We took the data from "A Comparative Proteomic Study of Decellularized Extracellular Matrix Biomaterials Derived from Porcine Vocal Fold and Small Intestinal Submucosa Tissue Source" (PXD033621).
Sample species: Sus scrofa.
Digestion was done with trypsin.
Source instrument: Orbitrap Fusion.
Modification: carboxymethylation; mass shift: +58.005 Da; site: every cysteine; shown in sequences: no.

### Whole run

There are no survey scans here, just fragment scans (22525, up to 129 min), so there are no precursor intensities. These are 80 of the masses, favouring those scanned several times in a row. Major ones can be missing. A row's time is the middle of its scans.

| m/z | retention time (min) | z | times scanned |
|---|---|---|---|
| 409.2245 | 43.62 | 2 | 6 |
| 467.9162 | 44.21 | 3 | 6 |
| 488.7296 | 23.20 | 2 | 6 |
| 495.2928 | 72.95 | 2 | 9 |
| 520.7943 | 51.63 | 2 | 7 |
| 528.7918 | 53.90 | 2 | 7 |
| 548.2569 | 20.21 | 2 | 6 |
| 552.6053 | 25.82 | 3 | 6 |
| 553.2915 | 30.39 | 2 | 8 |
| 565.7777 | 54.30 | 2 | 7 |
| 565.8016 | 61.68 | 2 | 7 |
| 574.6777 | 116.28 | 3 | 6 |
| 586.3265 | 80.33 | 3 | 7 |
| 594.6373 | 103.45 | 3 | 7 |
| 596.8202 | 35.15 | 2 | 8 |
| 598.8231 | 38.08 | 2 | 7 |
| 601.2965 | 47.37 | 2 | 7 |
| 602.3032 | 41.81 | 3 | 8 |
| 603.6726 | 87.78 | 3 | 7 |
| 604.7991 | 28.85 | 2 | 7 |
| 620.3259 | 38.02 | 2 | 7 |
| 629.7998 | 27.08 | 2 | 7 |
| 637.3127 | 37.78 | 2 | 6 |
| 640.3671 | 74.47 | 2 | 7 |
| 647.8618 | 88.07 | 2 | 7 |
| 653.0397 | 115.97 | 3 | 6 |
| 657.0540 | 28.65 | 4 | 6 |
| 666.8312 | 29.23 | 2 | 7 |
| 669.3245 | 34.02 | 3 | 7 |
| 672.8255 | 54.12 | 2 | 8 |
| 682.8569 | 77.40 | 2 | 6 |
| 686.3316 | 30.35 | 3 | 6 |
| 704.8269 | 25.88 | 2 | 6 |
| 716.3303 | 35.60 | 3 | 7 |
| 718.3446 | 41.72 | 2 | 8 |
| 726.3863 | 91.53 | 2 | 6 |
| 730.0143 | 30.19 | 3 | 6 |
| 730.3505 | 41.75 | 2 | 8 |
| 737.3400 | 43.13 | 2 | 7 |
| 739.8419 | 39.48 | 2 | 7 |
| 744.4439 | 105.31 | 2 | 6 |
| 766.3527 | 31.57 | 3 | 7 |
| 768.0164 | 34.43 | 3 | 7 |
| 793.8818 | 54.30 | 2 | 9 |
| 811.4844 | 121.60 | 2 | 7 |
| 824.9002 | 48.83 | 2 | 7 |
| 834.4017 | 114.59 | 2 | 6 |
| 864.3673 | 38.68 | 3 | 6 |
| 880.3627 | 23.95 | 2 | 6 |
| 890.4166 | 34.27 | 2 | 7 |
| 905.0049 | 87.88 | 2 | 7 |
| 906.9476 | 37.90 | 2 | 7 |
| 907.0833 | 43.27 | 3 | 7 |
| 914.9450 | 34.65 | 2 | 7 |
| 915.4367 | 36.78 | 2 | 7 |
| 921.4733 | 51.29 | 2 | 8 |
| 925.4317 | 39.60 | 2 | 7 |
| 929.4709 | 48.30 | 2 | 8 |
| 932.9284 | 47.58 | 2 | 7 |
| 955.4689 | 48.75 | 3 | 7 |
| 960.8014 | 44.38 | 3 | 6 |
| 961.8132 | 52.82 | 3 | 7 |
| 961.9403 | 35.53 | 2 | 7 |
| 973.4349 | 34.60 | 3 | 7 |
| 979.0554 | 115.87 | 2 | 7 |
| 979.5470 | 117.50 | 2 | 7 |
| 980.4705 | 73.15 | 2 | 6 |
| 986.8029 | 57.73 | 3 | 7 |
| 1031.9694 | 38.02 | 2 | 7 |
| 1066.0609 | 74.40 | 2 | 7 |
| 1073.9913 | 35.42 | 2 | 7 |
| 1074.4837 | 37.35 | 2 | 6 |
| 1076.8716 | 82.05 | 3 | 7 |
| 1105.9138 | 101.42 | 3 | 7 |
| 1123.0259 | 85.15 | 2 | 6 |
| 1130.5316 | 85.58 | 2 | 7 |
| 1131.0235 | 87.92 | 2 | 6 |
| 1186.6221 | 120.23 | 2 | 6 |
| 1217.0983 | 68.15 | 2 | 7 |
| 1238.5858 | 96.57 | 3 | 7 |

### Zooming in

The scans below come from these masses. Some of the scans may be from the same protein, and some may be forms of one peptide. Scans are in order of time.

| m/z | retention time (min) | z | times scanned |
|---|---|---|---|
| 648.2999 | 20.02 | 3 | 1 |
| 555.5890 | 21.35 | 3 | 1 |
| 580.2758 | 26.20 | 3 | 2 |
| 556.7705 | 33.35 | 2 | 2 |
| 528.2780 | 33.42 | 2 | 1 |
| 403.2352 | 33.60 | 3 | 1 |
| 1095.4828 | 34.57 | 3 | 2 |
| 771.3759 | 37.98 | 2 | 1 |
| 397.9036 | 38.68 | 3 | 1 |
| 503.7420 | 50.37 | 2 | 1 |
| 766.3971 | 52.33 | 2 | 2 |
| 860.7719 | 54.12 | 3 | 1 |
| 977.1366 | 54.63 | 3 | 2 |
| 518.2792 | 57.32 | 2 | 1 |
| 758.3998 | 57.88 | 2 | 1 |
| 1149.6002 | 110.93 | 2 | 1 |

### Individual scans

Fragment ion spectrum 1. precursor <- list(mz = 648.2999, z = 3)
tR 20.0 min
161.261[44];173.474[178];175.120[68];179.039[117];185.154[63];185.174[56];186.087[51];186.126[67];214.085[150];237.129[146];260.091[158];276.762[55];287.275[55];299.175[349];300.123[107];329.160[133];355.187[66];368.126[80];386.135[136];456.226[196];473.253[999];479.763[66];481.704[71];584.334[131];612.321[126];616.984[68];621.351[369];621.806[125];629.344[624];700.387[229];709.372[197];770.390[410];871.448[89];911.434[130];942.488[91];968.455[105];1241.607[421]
Peaks accounted for:
ion	m/z
y1	175.120
y4	473.253
y4++	237.129
y6	629.344
y7	700.387
y9	871.448
y10	942.488
y13	1241.607
y16++	770.390
y4-NH3	456.226
y6-NH3	612.321
b3-H2O	214.085
b5-H2O	386.135
internal GK	186.126
internal SGD	260.091
internal P[Oxidation]GK	299.175
internal P[Oxidation]GE	300.123
Potential peptides:
* GSSGDP[Oxidation]GKP[Oxidation]GEAGNAGVP[Oxidation]GQR, 40%
Source protein: Collagen type V alpha 2 chain (COL5A2, A0A8D0XNT6), if the peptide is right

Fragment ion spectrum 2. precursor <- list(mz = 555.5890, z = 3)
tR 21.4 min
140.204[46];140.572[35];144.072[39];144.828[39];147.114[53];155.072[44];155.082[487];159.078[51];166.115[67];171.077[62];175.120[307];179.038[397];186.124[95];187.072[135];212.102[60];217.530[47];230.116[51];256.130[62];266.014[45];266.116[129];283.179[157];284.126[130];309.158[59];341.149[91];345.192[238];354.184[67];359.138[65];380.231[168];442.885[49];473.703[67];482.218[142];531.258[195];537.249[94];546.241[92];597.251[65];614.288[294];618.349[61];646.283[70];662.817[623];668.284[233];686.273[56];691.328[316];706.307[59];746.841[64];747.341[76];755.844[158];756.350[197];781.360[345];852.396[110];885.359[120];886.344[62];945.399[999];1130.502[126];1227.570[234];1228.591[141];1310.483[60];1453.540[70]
Peaks accounted for:
ion	m/z
y1	175.120
y3	345.192
y5	531.258
y6	646.283
y9	945.399
y10++	537.249
y11	1130.502
y12	1227.570
y12++	614.288
y13++	662.817
y14++	691.328
y15++	755.844
b2	155.082
b3	284.126
b4	341.149
y15-H2O++	746.841
y15-NH3++	747.341
b3-H2O	266.116
a3	256.130
internal EG-CO	159.078
internal P[Oxidation]G	171.077
internal GK	186.124
internal EG	187.072
internal PGK	283.179
internal GPPG	309.158
internal PPGK	380.231
y15++ 13C	756.350
Potential peptides:
* GPEGPPGKP[Oxidation]GEDGEP[Oxidation]GR, 70%
Source protein: Collagen type V alpha 2 chain (COL5A2, A0A8D0XNT6), if the peptide is right

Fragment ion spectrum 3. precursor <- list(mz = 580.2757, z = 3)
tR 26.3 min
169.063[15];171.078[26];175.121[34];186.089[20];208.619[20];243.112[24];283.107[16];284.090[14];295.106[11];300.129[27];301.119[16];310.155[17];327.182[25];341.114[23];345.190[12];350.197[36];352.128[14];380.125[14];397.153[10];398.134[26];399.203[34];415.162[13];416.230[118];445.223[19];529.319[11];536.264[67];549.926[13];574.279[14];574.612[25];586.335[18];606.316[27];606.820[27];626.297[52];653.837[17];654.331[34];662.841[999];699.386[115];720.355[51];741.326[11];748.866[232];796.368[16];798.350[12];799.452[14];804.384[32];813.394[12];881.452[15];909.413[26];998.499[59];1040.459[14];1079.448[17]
Peaks accounted for:
ion	m/z
y1	175.121
y4	416.230
y4++	208.619
y5	529.319
y6	586.335
y7	699.386
y7++	350.197
y10	998.499
y12++	606.316
y13++	662.841
y14++	720.355
y15++	748.866
b3	243.112
b5	415.162
b11	1040.459
y4-NH3	399.203
y13-H2O++	653.837
y13-NH3++	654.331
y16-NH3++	804.384
b4-NH3	283.107
b5-H2O	397.153
b5-NH3	398.134
parent-H2O+++	574.279
parent-NH3+++	574.612
internal P[Oxidation]G	171.078
internal GQ	186.089
internal QGD	301.119
internal P[Oxidation]GR	327.182
internal P[Oxidation]GRP[Oxidation]GE	626.297
y12++ 13C	606.820
Potential peptides:
* GGQGDP[Oxidation]GRP[Oxidation]GEP[Oxidation]GLP[Oxidation]GAR, 75%
Source protein: Collagen type V alpha 2 chain (COL5A2, A0A8D0XNT6), if the peptide is right

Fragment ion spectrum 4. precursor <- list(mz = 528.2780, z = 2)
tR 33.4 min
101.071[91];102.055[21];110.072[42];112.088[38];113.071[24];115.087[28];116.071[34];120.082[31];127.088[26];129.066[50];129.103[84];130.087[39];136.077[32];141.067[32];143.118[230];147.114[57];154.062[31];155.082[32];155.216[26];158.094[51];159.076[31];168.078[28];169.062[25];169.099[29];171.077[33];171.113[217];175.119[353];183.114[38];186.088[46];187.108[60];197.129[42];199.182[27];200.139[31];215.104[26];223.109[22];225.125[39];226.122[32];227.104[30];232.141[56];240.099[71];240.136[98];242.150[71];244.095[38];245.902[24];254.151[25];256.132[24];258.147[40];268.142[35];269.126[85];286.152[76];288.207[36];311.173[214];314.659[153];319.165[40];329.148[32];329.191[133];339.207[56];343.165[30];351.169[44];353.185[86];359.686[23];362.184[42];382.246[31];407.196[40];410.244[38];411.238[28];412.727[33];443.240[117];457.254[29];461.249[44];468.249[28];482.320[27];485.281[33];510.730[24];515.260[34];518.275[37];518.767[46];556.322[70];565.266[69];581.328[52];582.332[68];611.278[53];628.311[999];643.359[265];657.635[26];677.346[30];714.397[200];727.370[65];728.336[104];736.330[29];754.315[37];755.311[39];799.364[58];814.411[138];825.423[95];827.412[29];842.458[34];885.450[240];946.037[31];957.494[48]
Peaks accounted for:
ion	m/z
y1	175.119
y2	232.141
y5	515.260
y6	628.311
y6++	314.659
y7	727.370
y8	814.411
y9	885.450
b2	171.113
b3	242.150
y1-NH3	158.094
y6-NH3	611.278
b4-H2O	311.173
b5-H2O	410.244
a2	143.118
internal GP-CO	127.088
internal AS-H2O	141.067
internal GP	155.082
internal AS	159.076
internal SV-H2O	169.099
internal P[Oxidation]G	171.077
internal SV	187.108
internal PE	227.104
internal VAS-H2O	240.136
internal VAS	258.147
immonium E	102.055
immonium R-NH3	112.088
Potential peptides:
* AVASVP[Oxidation]GPEGR, 75%
Source protein: Collagen alpha-1(XVIII) chain (COL18A1, A0A286ZIL9), if the peptide is right

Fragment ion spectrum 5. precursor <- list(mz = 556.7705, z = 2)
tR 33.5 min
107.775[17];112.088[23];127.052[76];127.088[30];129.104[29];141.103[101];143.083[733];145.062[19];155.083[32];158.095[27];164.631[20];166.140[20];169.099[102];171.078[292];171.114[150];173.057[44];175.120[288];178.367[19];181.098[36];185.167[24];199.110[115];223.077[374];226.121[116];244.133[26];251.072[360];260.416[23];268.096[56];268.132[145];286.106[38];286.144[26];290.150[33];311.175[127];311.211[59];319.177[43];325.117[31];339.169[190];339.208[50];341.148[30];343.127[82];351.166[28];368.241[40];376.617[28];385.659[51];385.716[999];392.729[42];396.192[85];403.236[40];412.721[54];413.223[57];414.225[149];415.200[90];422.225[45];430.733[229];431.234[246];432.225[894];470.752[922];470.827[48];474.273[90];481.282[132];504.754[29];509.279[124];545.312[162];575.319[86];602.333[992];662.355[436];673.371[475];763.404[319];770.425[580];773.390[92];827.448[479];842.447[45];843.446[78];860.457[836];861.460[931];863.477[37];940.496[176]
Peaks accounted for:
ion	m/z
y1	175.120
y3	319.177
y4	432.225
y5	545.312
y6	602.333
y7	673.371
y8	770.425
y8++	385.716
y9	827.448
y9++	414.225
y10	940.496
y10++	470.752
b2	173.057
b3	286.106
b4	343.127
y1-NH3	158.095
y4-NH3	415.200
b3-H2O	268.096
b4-H2O	325.117
a2	145.062
internal GP-CO	127.088
internal PA-CO	141.103
internal P[Oxidation]G-CO	143.083
internal GP	155.083
internal PA	169.099
internal P[Oxidation]G	171.078
internal GL	171.114
internal GPA	226.121
internal P[Oxidation]GP	268.132
internal P[Oxidation]GPA	339.169
internal PAGL	339.208
internal P[Oxidation]GPAG	396.192
internal P[Oxidation]GPAGL	509.279
immonium R-NH3	112.088
Potential peptides:
* GDP[Oxidation]GPAGLP[Oxidation]GSR, 90%
Source protein: Collagen type V alpha 2 chain (COL5A2, A0A8D0XNT6)

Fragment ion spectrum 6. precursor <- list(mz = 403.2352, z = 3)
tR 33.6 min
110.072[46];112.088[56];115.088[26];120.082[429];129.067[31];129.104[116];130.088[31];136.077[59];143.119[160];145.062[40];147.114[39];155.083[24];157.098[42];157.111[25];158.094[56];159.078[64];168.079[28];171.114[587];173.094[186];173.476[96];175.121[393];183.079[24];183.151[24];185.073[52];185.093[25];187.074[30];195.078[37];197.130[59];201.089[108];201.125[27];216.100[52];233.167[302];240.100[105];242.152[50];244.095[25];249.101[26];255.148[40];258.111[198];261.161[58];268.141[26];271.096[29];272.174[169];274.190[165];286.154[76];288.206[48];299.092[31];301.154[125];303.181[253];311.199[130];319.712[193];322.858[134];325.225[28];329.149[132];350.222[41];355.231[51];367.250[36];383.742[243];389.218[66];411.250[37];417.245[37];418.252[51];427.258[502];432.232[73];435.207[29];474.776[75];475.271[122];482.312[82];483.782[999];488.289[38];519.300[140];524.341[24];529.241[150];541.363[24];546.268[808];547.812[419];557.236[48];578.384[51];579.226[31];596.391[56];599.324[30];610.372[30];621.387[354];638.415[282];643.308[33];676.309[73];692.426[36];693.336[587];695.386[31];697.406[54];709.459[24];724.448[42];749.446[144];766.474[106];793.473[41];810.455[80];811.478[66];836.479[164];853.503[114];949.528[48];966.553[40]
Peaks accounted for:
ion	m/z
y1	175.121
y2	272.174
y4	541.363
y5	638.415
y5++	319.712
y6	709.459
y6++	355.231
y7	766.474
y7++	383.742
y8	853.503
y8++	427.258
y9	966.553
y9++	483.782
y9+++	322.858
y10++	519.300
y11++	547.812
b2	171.114
b3	242.152
y1-H2O	157.111
y1-NH3	158.094
y2-NH3	255.148
y3-NH3	411.250
y4-NH3	524.341
y5-NH3	621.387
y5-NH3++	311.199
y6-NH3	692.426
y7-NH3	749.446
y8-NH3	836.479
y8-H2O++	418.252
y9-NH3	949.528
y9-H2O++	474.776
y9-NH3++	475.271
a2	143.119
internal GA	129.067
internal SG	145.062
internal AP[Oxidation]-CO	157.098
internal P[Oxidation]S-CO	173.094
internal P[Oxidation]S-H2O	183.079
internal AP[Oxidation]	185.093
internal P[Oxidation]S	201.089
internal SGA	216.100
internal P[Oxidation]SG-H2O	240.100
internal P[Oxidation]SG	258.111
internal GAP[Oxidation]S	329.149
internal PLR	367.250
immonium R-NH3	112.088
Potential peptides:
* LGAP[Oxidation]SGAPLRPR, 90%
Source protein: Collagen alpha-1(XVIII) chain (COL18A1, A0A286ZIL9)

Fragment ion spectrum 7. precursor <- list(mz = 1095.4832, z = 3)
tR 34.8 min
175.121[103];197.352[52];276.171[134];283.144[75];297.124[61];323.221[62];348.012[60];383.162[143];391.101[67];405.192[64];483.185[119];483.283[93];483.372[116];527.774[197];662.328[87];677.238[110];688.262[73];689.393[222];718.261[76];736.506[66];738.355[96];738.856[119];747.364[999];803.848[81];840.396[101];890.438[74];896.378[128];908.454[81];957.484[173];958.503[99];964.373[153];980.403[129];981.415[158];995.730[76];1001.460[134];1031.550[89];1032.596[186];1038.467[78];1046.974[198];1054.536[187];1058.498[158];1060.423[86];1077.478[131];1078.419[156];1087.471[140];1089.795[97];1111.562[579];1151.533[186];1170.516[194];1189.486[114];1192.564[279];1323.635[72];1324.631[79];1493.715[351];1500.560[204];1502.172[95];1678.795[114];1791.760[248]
Peaks accounted for:
ion	m/z
y1	175.121
y10	957.484
y11	1054.536
y11++	527.774
y12	1111.562
y14	1323.635
y14++	662.328
y16	1493.715
y16++	747.364
y18	1678.795
y22++	1046.974
b4	283.144
b18++	803.848
b20	1791.760
b20++	896.378
b22++	981.415
b24++	1087.471
y16-H2O++	738.355
y16-NH3++	738.856
y22-NH3++	1038.467
internal P[Oxidation]GPD	383.162
y14 13C	1324.631
Potential peptides:
* GPAGPP[Oxidation]GGP[Oxidation]GDKGDP[Oxidation]GEDGQP[Oxidation]GPDGPP[Oxidation]GPAGTTGQR, 35%
Source protein: Collagen type V alpha 2 chain (COL5A2, A0A8D0XNT6), if the peptide is right

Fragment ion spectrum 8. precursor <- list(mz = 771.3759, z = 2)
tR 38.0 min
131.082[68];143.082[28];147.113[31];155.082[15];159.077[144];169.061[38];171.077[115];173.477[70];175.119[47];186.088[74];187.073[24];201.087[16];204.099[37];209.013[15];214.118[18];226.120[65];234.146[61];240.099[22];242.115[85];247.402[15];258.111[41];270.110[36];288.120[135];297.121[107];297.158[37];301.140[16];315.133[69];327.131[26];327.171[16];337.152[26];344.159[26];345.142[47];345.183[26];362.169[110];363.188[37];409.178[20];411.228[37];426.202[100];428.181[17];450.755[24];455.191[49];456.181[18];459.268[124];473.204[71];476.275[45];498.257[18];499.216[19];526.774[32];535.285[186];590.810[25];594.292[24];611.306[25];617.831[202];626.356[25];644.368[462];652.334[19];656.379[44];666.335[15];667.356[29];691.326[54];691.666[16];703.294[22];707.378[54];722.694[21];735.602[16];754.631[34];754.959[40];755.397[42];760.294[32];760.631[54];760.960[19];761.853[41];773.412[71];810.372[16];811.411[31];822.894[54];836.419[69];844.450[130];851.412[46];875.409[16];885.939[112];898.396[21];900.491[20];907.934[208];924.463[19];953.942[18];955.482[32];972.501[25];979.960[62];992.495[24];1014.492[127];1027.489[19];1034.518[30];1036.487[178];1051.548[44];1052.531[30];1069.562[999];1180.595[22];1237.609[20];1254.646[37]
Peaks accounted for:
ion	m/z
y1	147.113
y2	234.146
y3	363.188
y4	476.275
y6	644.368
y7	773.412
y8	844.450
y9	972.501
y10	1069.562
y10++	535.285
y12	1254.646
b2	159.077
b3	288.120
b4	345.142
b5	473.204
b9	898.396
y3-H2O	345.183
y6-H2O	626.356
y7-H2O	755.397
y9-NH3	955.482
y10-H2O	1051.548
y10-NH3	1052.531
y10-NH3++	526.774
y11-NH3	1180.595
y11-NH3++	590.810
y12-NH3	1237.609
b3-H2O	270.110
b4-H2O	327.131
b5-H2O	455.191
b5-NH3	456.181
a2	131.082
internal EG-H2O	169.061
internal GQ	186.088
internal EG	187.073
internal AE	201.087
internal QP	226.120
internal AEG-H2O	240.099
internal AEG	258.111
internal EGQ-H2O	297.121
internal PQA	297.158
internal EGQ	315.133
internal EPAL	411.228
internal PQAE	426.202
internal PALES	498.257
internal PQAEPA	594.292
Potential peptides:
* SAEGQPQAEPALESK, 99%
Source protein: Caveolae associated protein 3 (CAVIN3, A0A4X1SF55)

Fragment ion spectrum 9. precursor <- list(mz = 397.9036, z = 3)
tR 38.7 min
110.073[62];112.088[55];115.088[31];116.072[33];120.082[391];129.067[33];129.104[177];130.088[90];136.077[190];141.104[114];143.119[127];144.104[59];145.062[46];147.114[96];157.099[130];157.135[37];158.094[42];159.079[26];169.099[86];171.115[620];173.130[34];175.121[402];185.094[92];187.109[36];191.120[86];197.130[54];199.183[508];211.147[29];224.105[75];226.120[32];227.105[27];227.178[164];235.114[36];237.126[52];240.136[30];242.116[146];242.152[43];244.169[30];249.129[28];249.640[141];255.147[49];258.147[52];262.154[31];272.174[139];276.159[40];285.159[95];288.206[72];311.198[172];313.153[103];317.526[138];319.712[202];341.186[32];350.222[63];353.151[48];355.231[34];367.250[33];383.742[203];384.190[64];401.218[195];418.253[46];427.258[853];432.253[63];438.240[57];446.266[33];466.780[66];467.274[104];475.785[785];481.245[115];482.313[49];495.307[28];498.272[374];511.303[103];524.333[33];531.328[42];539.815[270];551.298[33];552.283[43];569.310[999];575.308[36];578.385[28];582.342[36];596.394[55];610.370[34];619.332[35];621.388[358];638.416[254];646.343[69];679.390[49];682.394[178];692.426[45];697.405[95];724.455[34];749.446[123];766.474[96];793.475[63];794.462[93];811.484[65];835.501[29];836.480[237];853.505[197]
Relative to scan 6, the neutral mass is about 15.99 Da lighter. Shared peaks include scan 6's y2, y5, y5++, y6++, y7, y7++, y8 and y8++. Shifted by that mass, divided by the ion's charge: scan 6's y9++ to 475.785, y9+++ to 317.526, y10++ to 511.303, y11++ to 539.815.
Peaks accounted for:
ion	m/z
y1	175.121
y2	272.174
y5	638.416
y5++	319.712
y6++	355.231
y7	766.474
y7++	383.742
y8	853.505
y8++	427.258
y9++	475.785
y9+++	317.526
y10++	511.303
y11++	539.815
b2	171.115
b3	242.152
y1-NH3	158.094
y2-NH3	255.147
y4-NH3	524.333
y5-NH3	621.388
y5-NH3++	311.198
y6-NH3	692.426
y7-NH3	749.446
y8-H2O	835.501
y8-NH3	836.480
y8-H2O++	418.253
y9-H2O++	466.780
y9-NH3++	467.274
a2	143.119
internal GA	129.067
internal AP-CO	141.104
internal SG	145.062
internal PS-CO	157.099
internal AP	169.099
internal PS	185.094
internal PL	211.147
internal PSG-H2O	224.105
internal GAP	226.120
internal PSG	242.116
internal GAPS	313.153
internal PLR	367.250
immonium R-NH3	112.088
Potential peptides:
* LGAPSGAPLRPR, 99%
Source protein: Collagen alpha-1(XVIII) chain (COL18A1, A0A286ZIL9)

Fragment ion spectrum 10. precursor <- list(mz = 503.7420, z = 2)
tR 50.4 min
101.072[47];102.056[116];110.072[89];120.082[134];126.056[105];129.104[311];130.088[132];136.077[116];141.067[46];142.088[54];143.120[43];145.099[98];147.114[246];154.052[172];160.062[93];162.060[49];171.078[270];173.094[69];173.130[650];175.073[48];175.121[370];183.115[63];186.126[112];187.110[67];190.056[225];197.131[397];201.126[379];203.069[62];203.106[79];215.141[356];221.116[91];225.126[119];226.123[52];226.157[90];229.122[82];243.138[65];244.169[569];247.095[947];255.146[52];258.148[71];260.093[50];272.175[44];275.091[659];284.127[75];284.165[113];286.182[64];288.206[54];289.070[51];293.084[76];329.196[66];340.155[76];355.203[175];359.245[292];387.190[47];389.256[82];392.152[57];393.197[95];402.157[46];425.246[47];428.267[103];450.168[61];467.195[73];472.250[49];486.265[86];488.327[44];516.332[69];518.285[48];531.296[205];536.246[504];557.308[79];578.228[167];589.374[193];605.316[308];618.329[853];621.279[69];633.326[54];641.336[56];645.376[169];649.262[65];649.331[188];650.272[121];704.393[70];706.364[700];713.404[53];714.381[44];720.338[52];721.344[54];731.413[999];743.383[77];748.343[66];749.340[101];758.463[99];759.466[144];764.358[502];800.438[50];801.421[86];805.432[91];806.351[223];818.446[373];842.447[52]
Peaks accounted for:
ion	m/z
y1	147.114
y2	244.169
y4	536.246
y5	649.331
y6	764.358
b2	243.138
y1-H2O	129.104
y1-NH3	130.088
y2-H2O	226.157
y3-H2O	355.203
b2-H2O	225.126
b3-H2O	340.155
a1	102.056
a2	215.141
Potential peptides:
* ELDIM[Dioxidation]EPK, 90%
Source protein: 26S proteasome non-ATPase regulatory subunit 2 (PSMD2, A0A8D1ARU6)

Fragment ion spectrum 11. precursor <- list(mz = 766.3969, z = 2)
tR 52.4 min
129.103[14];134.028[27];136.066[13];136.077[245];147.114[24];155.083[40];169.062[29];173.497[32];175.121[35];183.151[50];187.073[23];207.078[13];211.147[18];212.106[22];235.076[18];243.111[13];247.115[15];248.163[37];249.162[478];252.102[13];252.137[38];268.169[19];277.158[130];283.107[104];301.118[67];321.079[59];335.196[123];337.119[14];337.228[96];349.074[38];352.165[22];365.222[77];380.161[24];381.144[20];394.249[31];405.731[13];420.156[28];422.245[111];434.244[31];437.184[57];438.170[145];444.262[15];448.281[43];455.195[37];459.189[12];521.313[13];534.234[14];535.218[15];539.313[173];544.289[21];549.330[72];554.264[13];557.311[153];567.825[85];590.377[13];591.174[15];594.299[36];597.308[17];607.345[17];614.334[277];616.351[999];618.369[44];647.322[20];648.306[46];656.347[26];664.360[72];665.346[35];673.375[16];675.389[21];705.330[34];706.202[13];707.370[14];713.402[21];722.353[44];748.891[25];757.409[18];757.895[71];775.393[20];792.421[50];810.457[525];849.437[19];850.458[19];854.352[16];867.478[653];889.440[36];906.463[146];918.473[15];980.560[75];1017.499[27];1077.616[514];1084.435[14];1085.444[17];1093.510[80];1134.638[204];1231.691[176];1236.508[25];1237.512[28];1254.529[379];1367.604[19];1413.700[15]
Peaks accounted for:
ion	m/z
y1	175.121
y4	444.262
y5	557.311
y6	614.334
y7	713.402
y8	810.457
y8++	405.731
y9	867.478
y9++	434.244
y10	980.560
y11	1077.616
y11++	539.313
y12	1134.638
y12++	567.825
y13	1231.691
y13++	616.351
y14++	673.375
b2	187.073
b3	301.118
b5	455.195
b8	722.353
b10	918.473
y6-NH3	597.308
y9-NH3	850.458
b2-H2O	169.062
b3-H2O	283.107
b4-H2O	380.161
b4-NH3	381.144
b5-H2O	437.184
b5-NH3	438.170
b6-H2O	534.234
b6-NH3	535.218
b7-H2O	647.322
b7-NH3	648.306
b8-NH3	705.330
parent-H2O++	757.409
parent-NH3++	757.895
internal PG	155.083
internal PL-CO	183.151
internal PL	211.147
internal NP	212.106
internal PGP	252.137
internal GPL	268.169
internal PGPL	365.222
internal PGPLG	422.245
internal PLGPVG	521.313
Potential peptides:
* EGNPGPLGPVGP[Oxidation]P[Oxidation]GVR, 75%
Source protein: Collagen type V alpha 2 chain (COL5A2, A0A8D0XNT6), if the peptide is right

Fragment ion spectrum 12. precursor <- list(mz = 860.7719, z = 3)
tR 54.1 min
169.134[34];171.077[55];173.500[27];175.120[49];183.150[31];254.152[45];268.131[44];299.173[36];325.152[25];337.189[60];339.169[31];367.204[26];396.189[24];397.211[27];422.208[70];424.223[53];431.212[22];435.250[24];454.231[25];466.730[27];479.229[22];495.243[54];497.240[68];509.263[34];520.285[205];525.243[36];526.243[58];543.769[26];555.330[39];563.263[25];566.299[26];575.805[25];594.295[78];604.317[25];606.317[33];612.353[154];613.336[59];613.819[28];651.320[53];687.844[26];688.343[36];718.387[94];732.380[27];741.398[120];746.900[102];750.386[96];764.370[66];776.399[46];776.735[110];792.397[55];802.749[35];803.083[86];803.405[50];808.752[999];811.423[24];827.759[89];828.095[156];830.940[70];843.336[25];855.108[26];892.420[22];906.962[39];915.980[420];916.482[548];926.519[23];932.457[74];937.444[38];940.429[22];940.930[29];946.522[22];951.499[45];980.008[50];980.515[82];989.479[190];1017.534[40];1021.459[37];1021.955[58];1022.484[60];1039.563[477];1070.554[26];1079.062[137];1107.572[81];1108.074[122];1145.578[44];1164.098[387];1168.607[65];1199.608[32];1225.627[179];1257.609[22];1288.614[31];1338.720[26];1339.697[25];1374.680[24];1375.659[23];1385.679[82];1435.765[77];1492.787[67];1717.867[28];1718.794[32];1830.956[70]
Peaks accounted for:
ion	m/z
y1	175.120
y5	555.330
y6	612.353
y7	741.398
y8++	435.250
y9	926.519
y10	1039.563
y10++	520.285
y11	1168.607
y12	1225.627
y13	1338.720
y14	1435.765
y14++	718.387
y15	1492.787
y15++	746.900
y17++	830.940
y19	1830.956
y19++	915.980
y20++	951.499
y21++	980.008
y23++	1079.062
y24++	1107.572
y25++	1164.098
y25+++	776.399
y26+++	808.752
y27+++	827.759
b3	254.152
b4	367.204
b5	424.223
b9	750.386
b14	1145.578
y11-H2O++	575.805
y23-NH3++	1070.554
b7-H2O	604.317
b9-H2O	732.380
parent-NH3+++	855.108
internal P[Oxidation]G	171.077
internal GPP[Oxidation]	268.131
internal P[Oxidation]GK	299.173
internal GPP[Oxidation]G	325.152
internal AP[Oxidation]GP	339.169
internal P[Oxidation]GPAG	396.189
internal PLGE	397.211
internal P[Oxidation]GPTGA	497.240
y25+++ 13C	776.735
y27+++ 13C	828.095
y19++ 13C	916.482
y21++ 13C	980.515
y24++ 13C	1108.074
Potential peptides:
* VGPP[Oxidation]GPTGAP[Oxidation]GPAGPLGEP[Oxidation]GKEGPP[Oxidation]GLR, 70%
Source protein: Collagen type V alpha 2 chain (COL5A2, A0A8D0XNT6), if the peptide is right

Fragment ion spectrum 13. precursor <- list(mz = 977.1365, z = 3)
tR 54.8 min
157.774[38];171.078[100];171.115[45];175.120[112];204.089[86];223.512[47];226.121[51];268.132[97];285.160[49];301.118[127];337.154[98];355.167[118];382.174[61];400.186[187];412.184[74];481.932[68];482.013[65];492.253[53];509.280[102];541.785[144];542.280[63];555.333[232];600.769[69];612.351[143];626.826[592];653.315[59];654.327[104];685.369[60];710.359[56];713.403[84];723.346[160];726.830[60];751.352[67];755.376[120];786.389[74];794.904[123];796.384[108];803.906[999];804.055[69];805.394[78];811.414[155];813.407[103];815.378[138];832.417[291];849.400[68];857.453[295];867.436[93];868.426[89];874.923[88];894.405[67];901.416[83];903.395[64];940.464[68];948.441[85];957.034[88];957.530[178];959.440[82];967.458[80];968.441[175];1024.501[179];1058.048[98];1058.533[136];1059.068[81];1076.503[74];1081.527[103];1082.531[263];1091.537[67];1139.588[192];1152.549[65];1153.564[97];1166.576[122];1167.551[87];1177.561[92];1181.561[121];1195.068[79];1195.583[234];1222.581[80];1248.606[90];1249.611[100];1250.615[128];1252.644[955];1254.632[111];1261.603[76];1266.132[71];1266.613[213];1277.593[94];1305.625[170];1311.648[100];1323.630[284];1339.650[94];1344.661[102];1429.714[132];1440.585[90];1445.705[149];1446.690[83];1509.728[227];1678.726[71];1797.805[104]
Peaks accounted for:
ion	m/z
y1	175.120
y5	555.333
y6	612.351
y7	713.403
y9	857.453
y11++	541.785
y12	1139.588
y13	1252.644
y13++	626.826
y14	1339.650
y16	1509.728
y16++	755.376
y17++	803.906
y18++	832.417
y23++	1058.048
b5	400.186
b14	1195.583
b15	1266.613
b16	1323.630
y17-H2O++	794.904
b5-H2O	382.174
b11-H2O	894.405
b14-H2O	1177.561
b15-H2O	1248.606
b16-H2O	1305.625
internal P[Oxidation]G	171.078
internal GL	171.115
internal PQ	226.121
internal GPP[Oxidation]	268.132
internal SGPP[Oxidation]	355.167
internal PP[Oxidation]GLAG	509.280
b15-H2O 13C	1249.611
b15-H2O 13C2	1250.615
Potential peptides:
* GPTGSP[Oxidation]GTSGPP[Oxidation]GLAGPP[Oxidation]GSP[Oxidation]GPQGSTGP[Oxidation]PGIR, 25%
* GPTGSPGTSGP[Oxidation]P[Oxidation]GLAGPP[Oxidation]GSP[Oxidation]GPQGSTGPP[Oxidation]GIR, 10%
These differ only in where the modification sits.
Source protein: Collagen type V alpha 2 chain (COL5A2, A0A8D0XNT6), if the peptide is right

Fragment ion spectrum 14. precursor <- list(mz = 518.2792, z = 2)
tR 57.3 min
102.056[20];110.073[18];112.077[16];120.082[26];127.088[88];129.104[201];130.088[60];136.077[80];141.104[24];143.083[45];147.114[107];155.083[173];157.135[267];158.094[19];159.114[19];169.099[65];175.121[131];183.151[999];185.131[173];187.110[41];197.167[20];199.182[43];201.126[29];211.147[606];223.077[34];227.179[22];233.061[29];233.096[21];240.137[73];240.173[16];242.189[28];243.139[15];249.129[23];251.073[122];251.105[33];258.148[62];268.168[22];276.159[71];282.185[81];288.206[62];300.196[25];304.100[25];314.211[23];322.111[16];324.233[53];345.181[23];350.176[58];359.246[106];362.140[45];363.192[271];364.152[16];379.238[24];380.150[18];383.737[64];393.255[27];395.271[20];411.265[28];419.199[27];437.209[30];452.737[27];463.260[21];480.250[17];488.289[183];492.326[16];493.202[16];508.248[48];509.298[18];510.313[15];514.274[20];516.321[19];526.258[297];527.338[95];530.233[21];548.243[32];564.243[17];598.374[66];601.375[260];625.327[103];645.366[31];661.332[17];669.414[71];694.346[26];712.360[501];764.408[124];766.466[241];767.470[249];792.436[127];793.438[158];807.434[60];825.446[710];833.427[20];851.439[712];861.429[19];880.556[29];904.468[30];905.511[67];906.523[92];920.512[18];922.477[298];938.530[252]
Peaks accounted for:
ion	m/z
y1	175.121
y2	288.206
y3	359.246
y4	488.289
y5	601.375
y6	764.408
y7	851.439
y8	922.477
b2	185.131
y1-NH3	158.094
y7-H2O	833.427
y8-H2O	904.468
y8-H2O++	452.737
a2	157.135
internal ASM[Dioxidation]-H2O	304.100
internal ASM[Dioxidation]	322.111
internal SM[Dioxidation]LE	493.202
immonium E	102.056
Potential peptides:
* LASM[Dioxidation]LEALR, 90%
Source protein: Caveolae associated protein 3 (CAVIN3, A0A4X1SF55)

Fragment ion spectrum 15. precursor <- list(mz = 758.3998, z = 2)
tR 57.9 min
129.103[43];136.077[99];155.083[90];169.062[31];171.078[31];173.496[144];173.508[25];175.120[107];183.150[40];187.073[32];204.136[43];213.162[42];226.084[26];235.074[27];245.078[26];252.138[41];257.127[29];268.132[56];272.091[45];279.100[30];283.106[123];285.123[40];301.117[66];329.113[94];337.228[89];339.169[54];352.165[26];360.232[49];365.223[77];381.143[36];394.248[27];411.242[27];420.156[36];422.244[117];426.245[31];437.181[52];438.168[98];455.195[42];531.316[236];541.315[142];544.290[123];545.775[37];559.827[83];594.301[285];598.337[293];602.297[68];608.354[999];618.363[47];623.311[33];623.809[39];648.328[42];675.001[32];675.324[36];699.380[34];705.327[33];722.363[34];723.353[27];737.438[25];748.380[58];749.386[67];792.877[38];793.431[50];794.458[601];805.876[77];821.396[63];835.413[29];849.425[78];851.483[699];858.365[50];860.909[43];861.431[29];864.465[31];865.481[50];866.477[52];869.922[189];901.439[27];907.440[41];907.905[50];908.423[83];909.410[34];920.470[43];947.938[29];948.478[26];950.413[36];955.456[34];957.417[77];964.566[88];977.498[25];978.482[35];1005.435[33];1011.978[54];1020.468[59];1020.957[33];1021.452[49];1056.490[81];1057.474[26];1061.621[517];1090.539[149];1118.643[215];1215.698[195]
Peaks accounted for:
ion	m/z
y1	175.120
y5	541.315
y6	598.337
y8	794.458
y9	851.483
y9++	426.245
y10	964.566
y11	1061.621
y11++	531.316
y12	1118.643
y12++	559.827
y13	1215.698
y13++	608.354
b2	187.073
b3	301.117
b5	455.195
b2-H2O	169.062
b3-H2O	283.106
b4-NH3	381.143
b5-H2O	437.181
b5-NH3	438.168
b8-NH3	705.327
internal PG	155.083
internal P[Oxidation]G	171.078
internal PGP	252.138
internal GPP[Oxidation]	268.132
internal PGPL	365.223
internal PGPLG	422.244
Potential peptides:
* EGNPGPLGPVGPP[Oxidation]GVR, 65%
* EGNPGPLGPVGP[Oxidation]PGVR, 10%
These differ only in where the modification sits.
Source protein: Collagen type V alpha 2 chain (COL5A2, A0A8D0XNT6), if the peptide is right

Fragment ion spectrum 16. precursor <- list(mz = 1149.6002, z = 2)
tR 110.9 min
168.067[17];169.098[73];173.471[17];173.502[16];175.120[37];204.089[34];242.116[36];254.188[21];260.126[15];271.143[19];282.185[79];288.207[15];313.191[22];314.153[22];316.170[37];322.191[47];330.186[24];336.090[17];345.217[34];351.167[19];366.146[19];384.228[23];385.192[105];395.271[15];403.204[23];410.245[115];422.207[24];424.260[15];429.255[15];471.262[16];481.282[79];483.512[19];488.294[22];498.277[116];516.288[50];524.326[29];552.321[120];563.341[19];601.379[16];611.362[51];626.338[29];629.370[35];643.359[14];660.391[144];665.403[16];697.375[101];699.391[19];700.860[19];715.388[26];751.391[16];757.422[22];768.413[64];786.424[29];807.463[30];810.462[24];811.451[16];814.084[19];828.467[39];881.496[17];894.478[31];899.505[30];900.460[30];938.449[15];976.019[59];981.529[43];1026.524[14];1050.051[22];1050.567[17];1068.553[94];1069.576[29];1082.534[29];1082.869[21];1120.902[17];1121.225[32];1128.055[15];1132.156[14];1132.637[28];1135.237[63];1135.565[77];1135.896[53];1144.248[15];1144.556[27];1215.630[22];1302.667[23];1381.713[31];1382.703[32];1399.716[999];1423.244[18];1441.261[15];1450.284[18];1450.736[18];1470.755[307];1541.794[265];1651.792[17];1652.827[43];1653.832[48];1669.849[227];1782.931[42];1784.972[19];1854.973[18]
Peaks accounted for:
ion	m/z
y1	175.120
y2	322.191
y4	563.341
y5	660.391
y6	807.463
y8	981.529
y9	1068.553
y10	1215.630
y11	1302.667
y12	1399.716
y13	1470.755
y14	1541.794
y15	1669.849
y16	1782.931
y18++	976.019
b5	516.288
b6	629.370
b7	757.422
b8	828.467
b9	899.505
y5-NH3	643.359
y12-H2O	1381.713
y12-NH3	1382.703
y15-NH3	1652.827
b3-H2O	330.186
b5-H2O	498.277
b6-H2O	611.362
b8-H2O	810.462
b8-NH3	811.451
b9-H2O	881.496
a5	488.294
a6	601.379
internal PA	169.098
internal QAA	271.143
internal PAI	282.185
internal AIQ	313.191
internal FPA	316.170
internal AIQA	384.228
internal SFPA	403.204
internal PAIQ	410.245
internal FPAI	429.255
internal PAIQA	481.282
internal PAIQAA	552.321
y15-NH3 13C	1653.832
Potential peptides:
* ISFPAIQAAPSFSSSFPQIFR, 99%
Source protein: Tryptophan--tRNA ligase, cytoplasmic (WARS1, A0A4X1TN96)

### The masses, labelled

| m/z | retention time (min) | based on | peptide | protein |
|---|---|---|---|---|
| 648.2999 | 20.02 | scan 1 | GSSGDP[Oxidation]GKP[Oxidation]GEAGNAGVP[Oxidation]GQR (only a guess) | COL5A2, if the peptide is right |
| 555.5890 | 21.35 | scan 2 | GPEGPPGKP[Oxidation]GEDGEP[Oxidation]GR (uncertain) | COL5A2, if the peptide is right |
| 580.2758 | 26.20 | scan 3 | GGQGDP[Oxidation]GRP[Oxidation]GEP[Oxidation]GLP[Oxidation]GAR (uncertain) | COL5A2, if the peptide is right |
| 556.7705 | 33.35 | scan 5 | GDP[Oxidation]GPAGLP[Oxidation]GSR | COL5A2 |
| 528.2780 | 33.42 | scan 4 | AVASVP[Oxidation]GPEGR (uncertain) | COL18A1, if the peptide is right |
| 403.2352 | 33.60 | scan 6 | LGAP[Oxidation]SGAPLRPR | COL18A1 |
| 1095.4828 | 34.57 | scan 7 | GPAGPP[Oxidation]GGP[Oxidation]GDKGDP[Oxidation]GEDGQP[Oxidation]GPDGPP[Oxidation]GPAGTTGQR (only a guess) | COL5A2, if the peptide is right |
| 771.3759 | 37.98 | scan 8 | SAEGQPQAEPALESK | CAVIN3 |
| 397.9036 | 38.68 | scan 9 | LGAPSGAPLRPR | COL18A1 |
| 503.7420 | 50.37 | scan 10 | ELDIM[Dioxidation]EPK | PSMD2 |
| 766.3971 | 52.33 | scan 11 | EGNPGPLGPVGP[Oxidation]P[Oxidation]GVR (uncertain) | COL5A2, if the peptide is right |
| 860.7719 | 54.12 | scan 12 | VGPP[Oxidation]GPTGAP[Oxidation]GPAGPLGEP[Oxidation]GKEGPP[Oxidation]GLR (uncertain) | COL5A2, if the peptide is right |
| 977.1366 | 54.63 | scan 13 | GPTGSP[Oxidation]GTSGPP[Oxidation]GLAGPP[Oxidation]GSP[Oxidation]GPQGSTGP[Oxidation]PGIR (only a guess) | COL5A2, if the peptide is right |
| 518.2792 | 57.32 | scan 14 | LASM[Dioxidation]LEALR | CAVIN3 |
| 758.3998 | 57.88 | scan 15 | EGNPGPLGPVGPP[Oxidation]GVR (uncertain) | COL5A2, if the peptide is right |
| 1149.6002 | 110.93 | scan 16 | ISFPAIQAAPSFSSSFPQIFR | WARS1 |

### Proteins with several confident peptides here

- Scans 8 and 14: 2 peptides of Caveolae associated protein 3 (CAVIN3, A0A4X1SF55). These scans cover residues 163-171 and 348-362 of its 393 residues.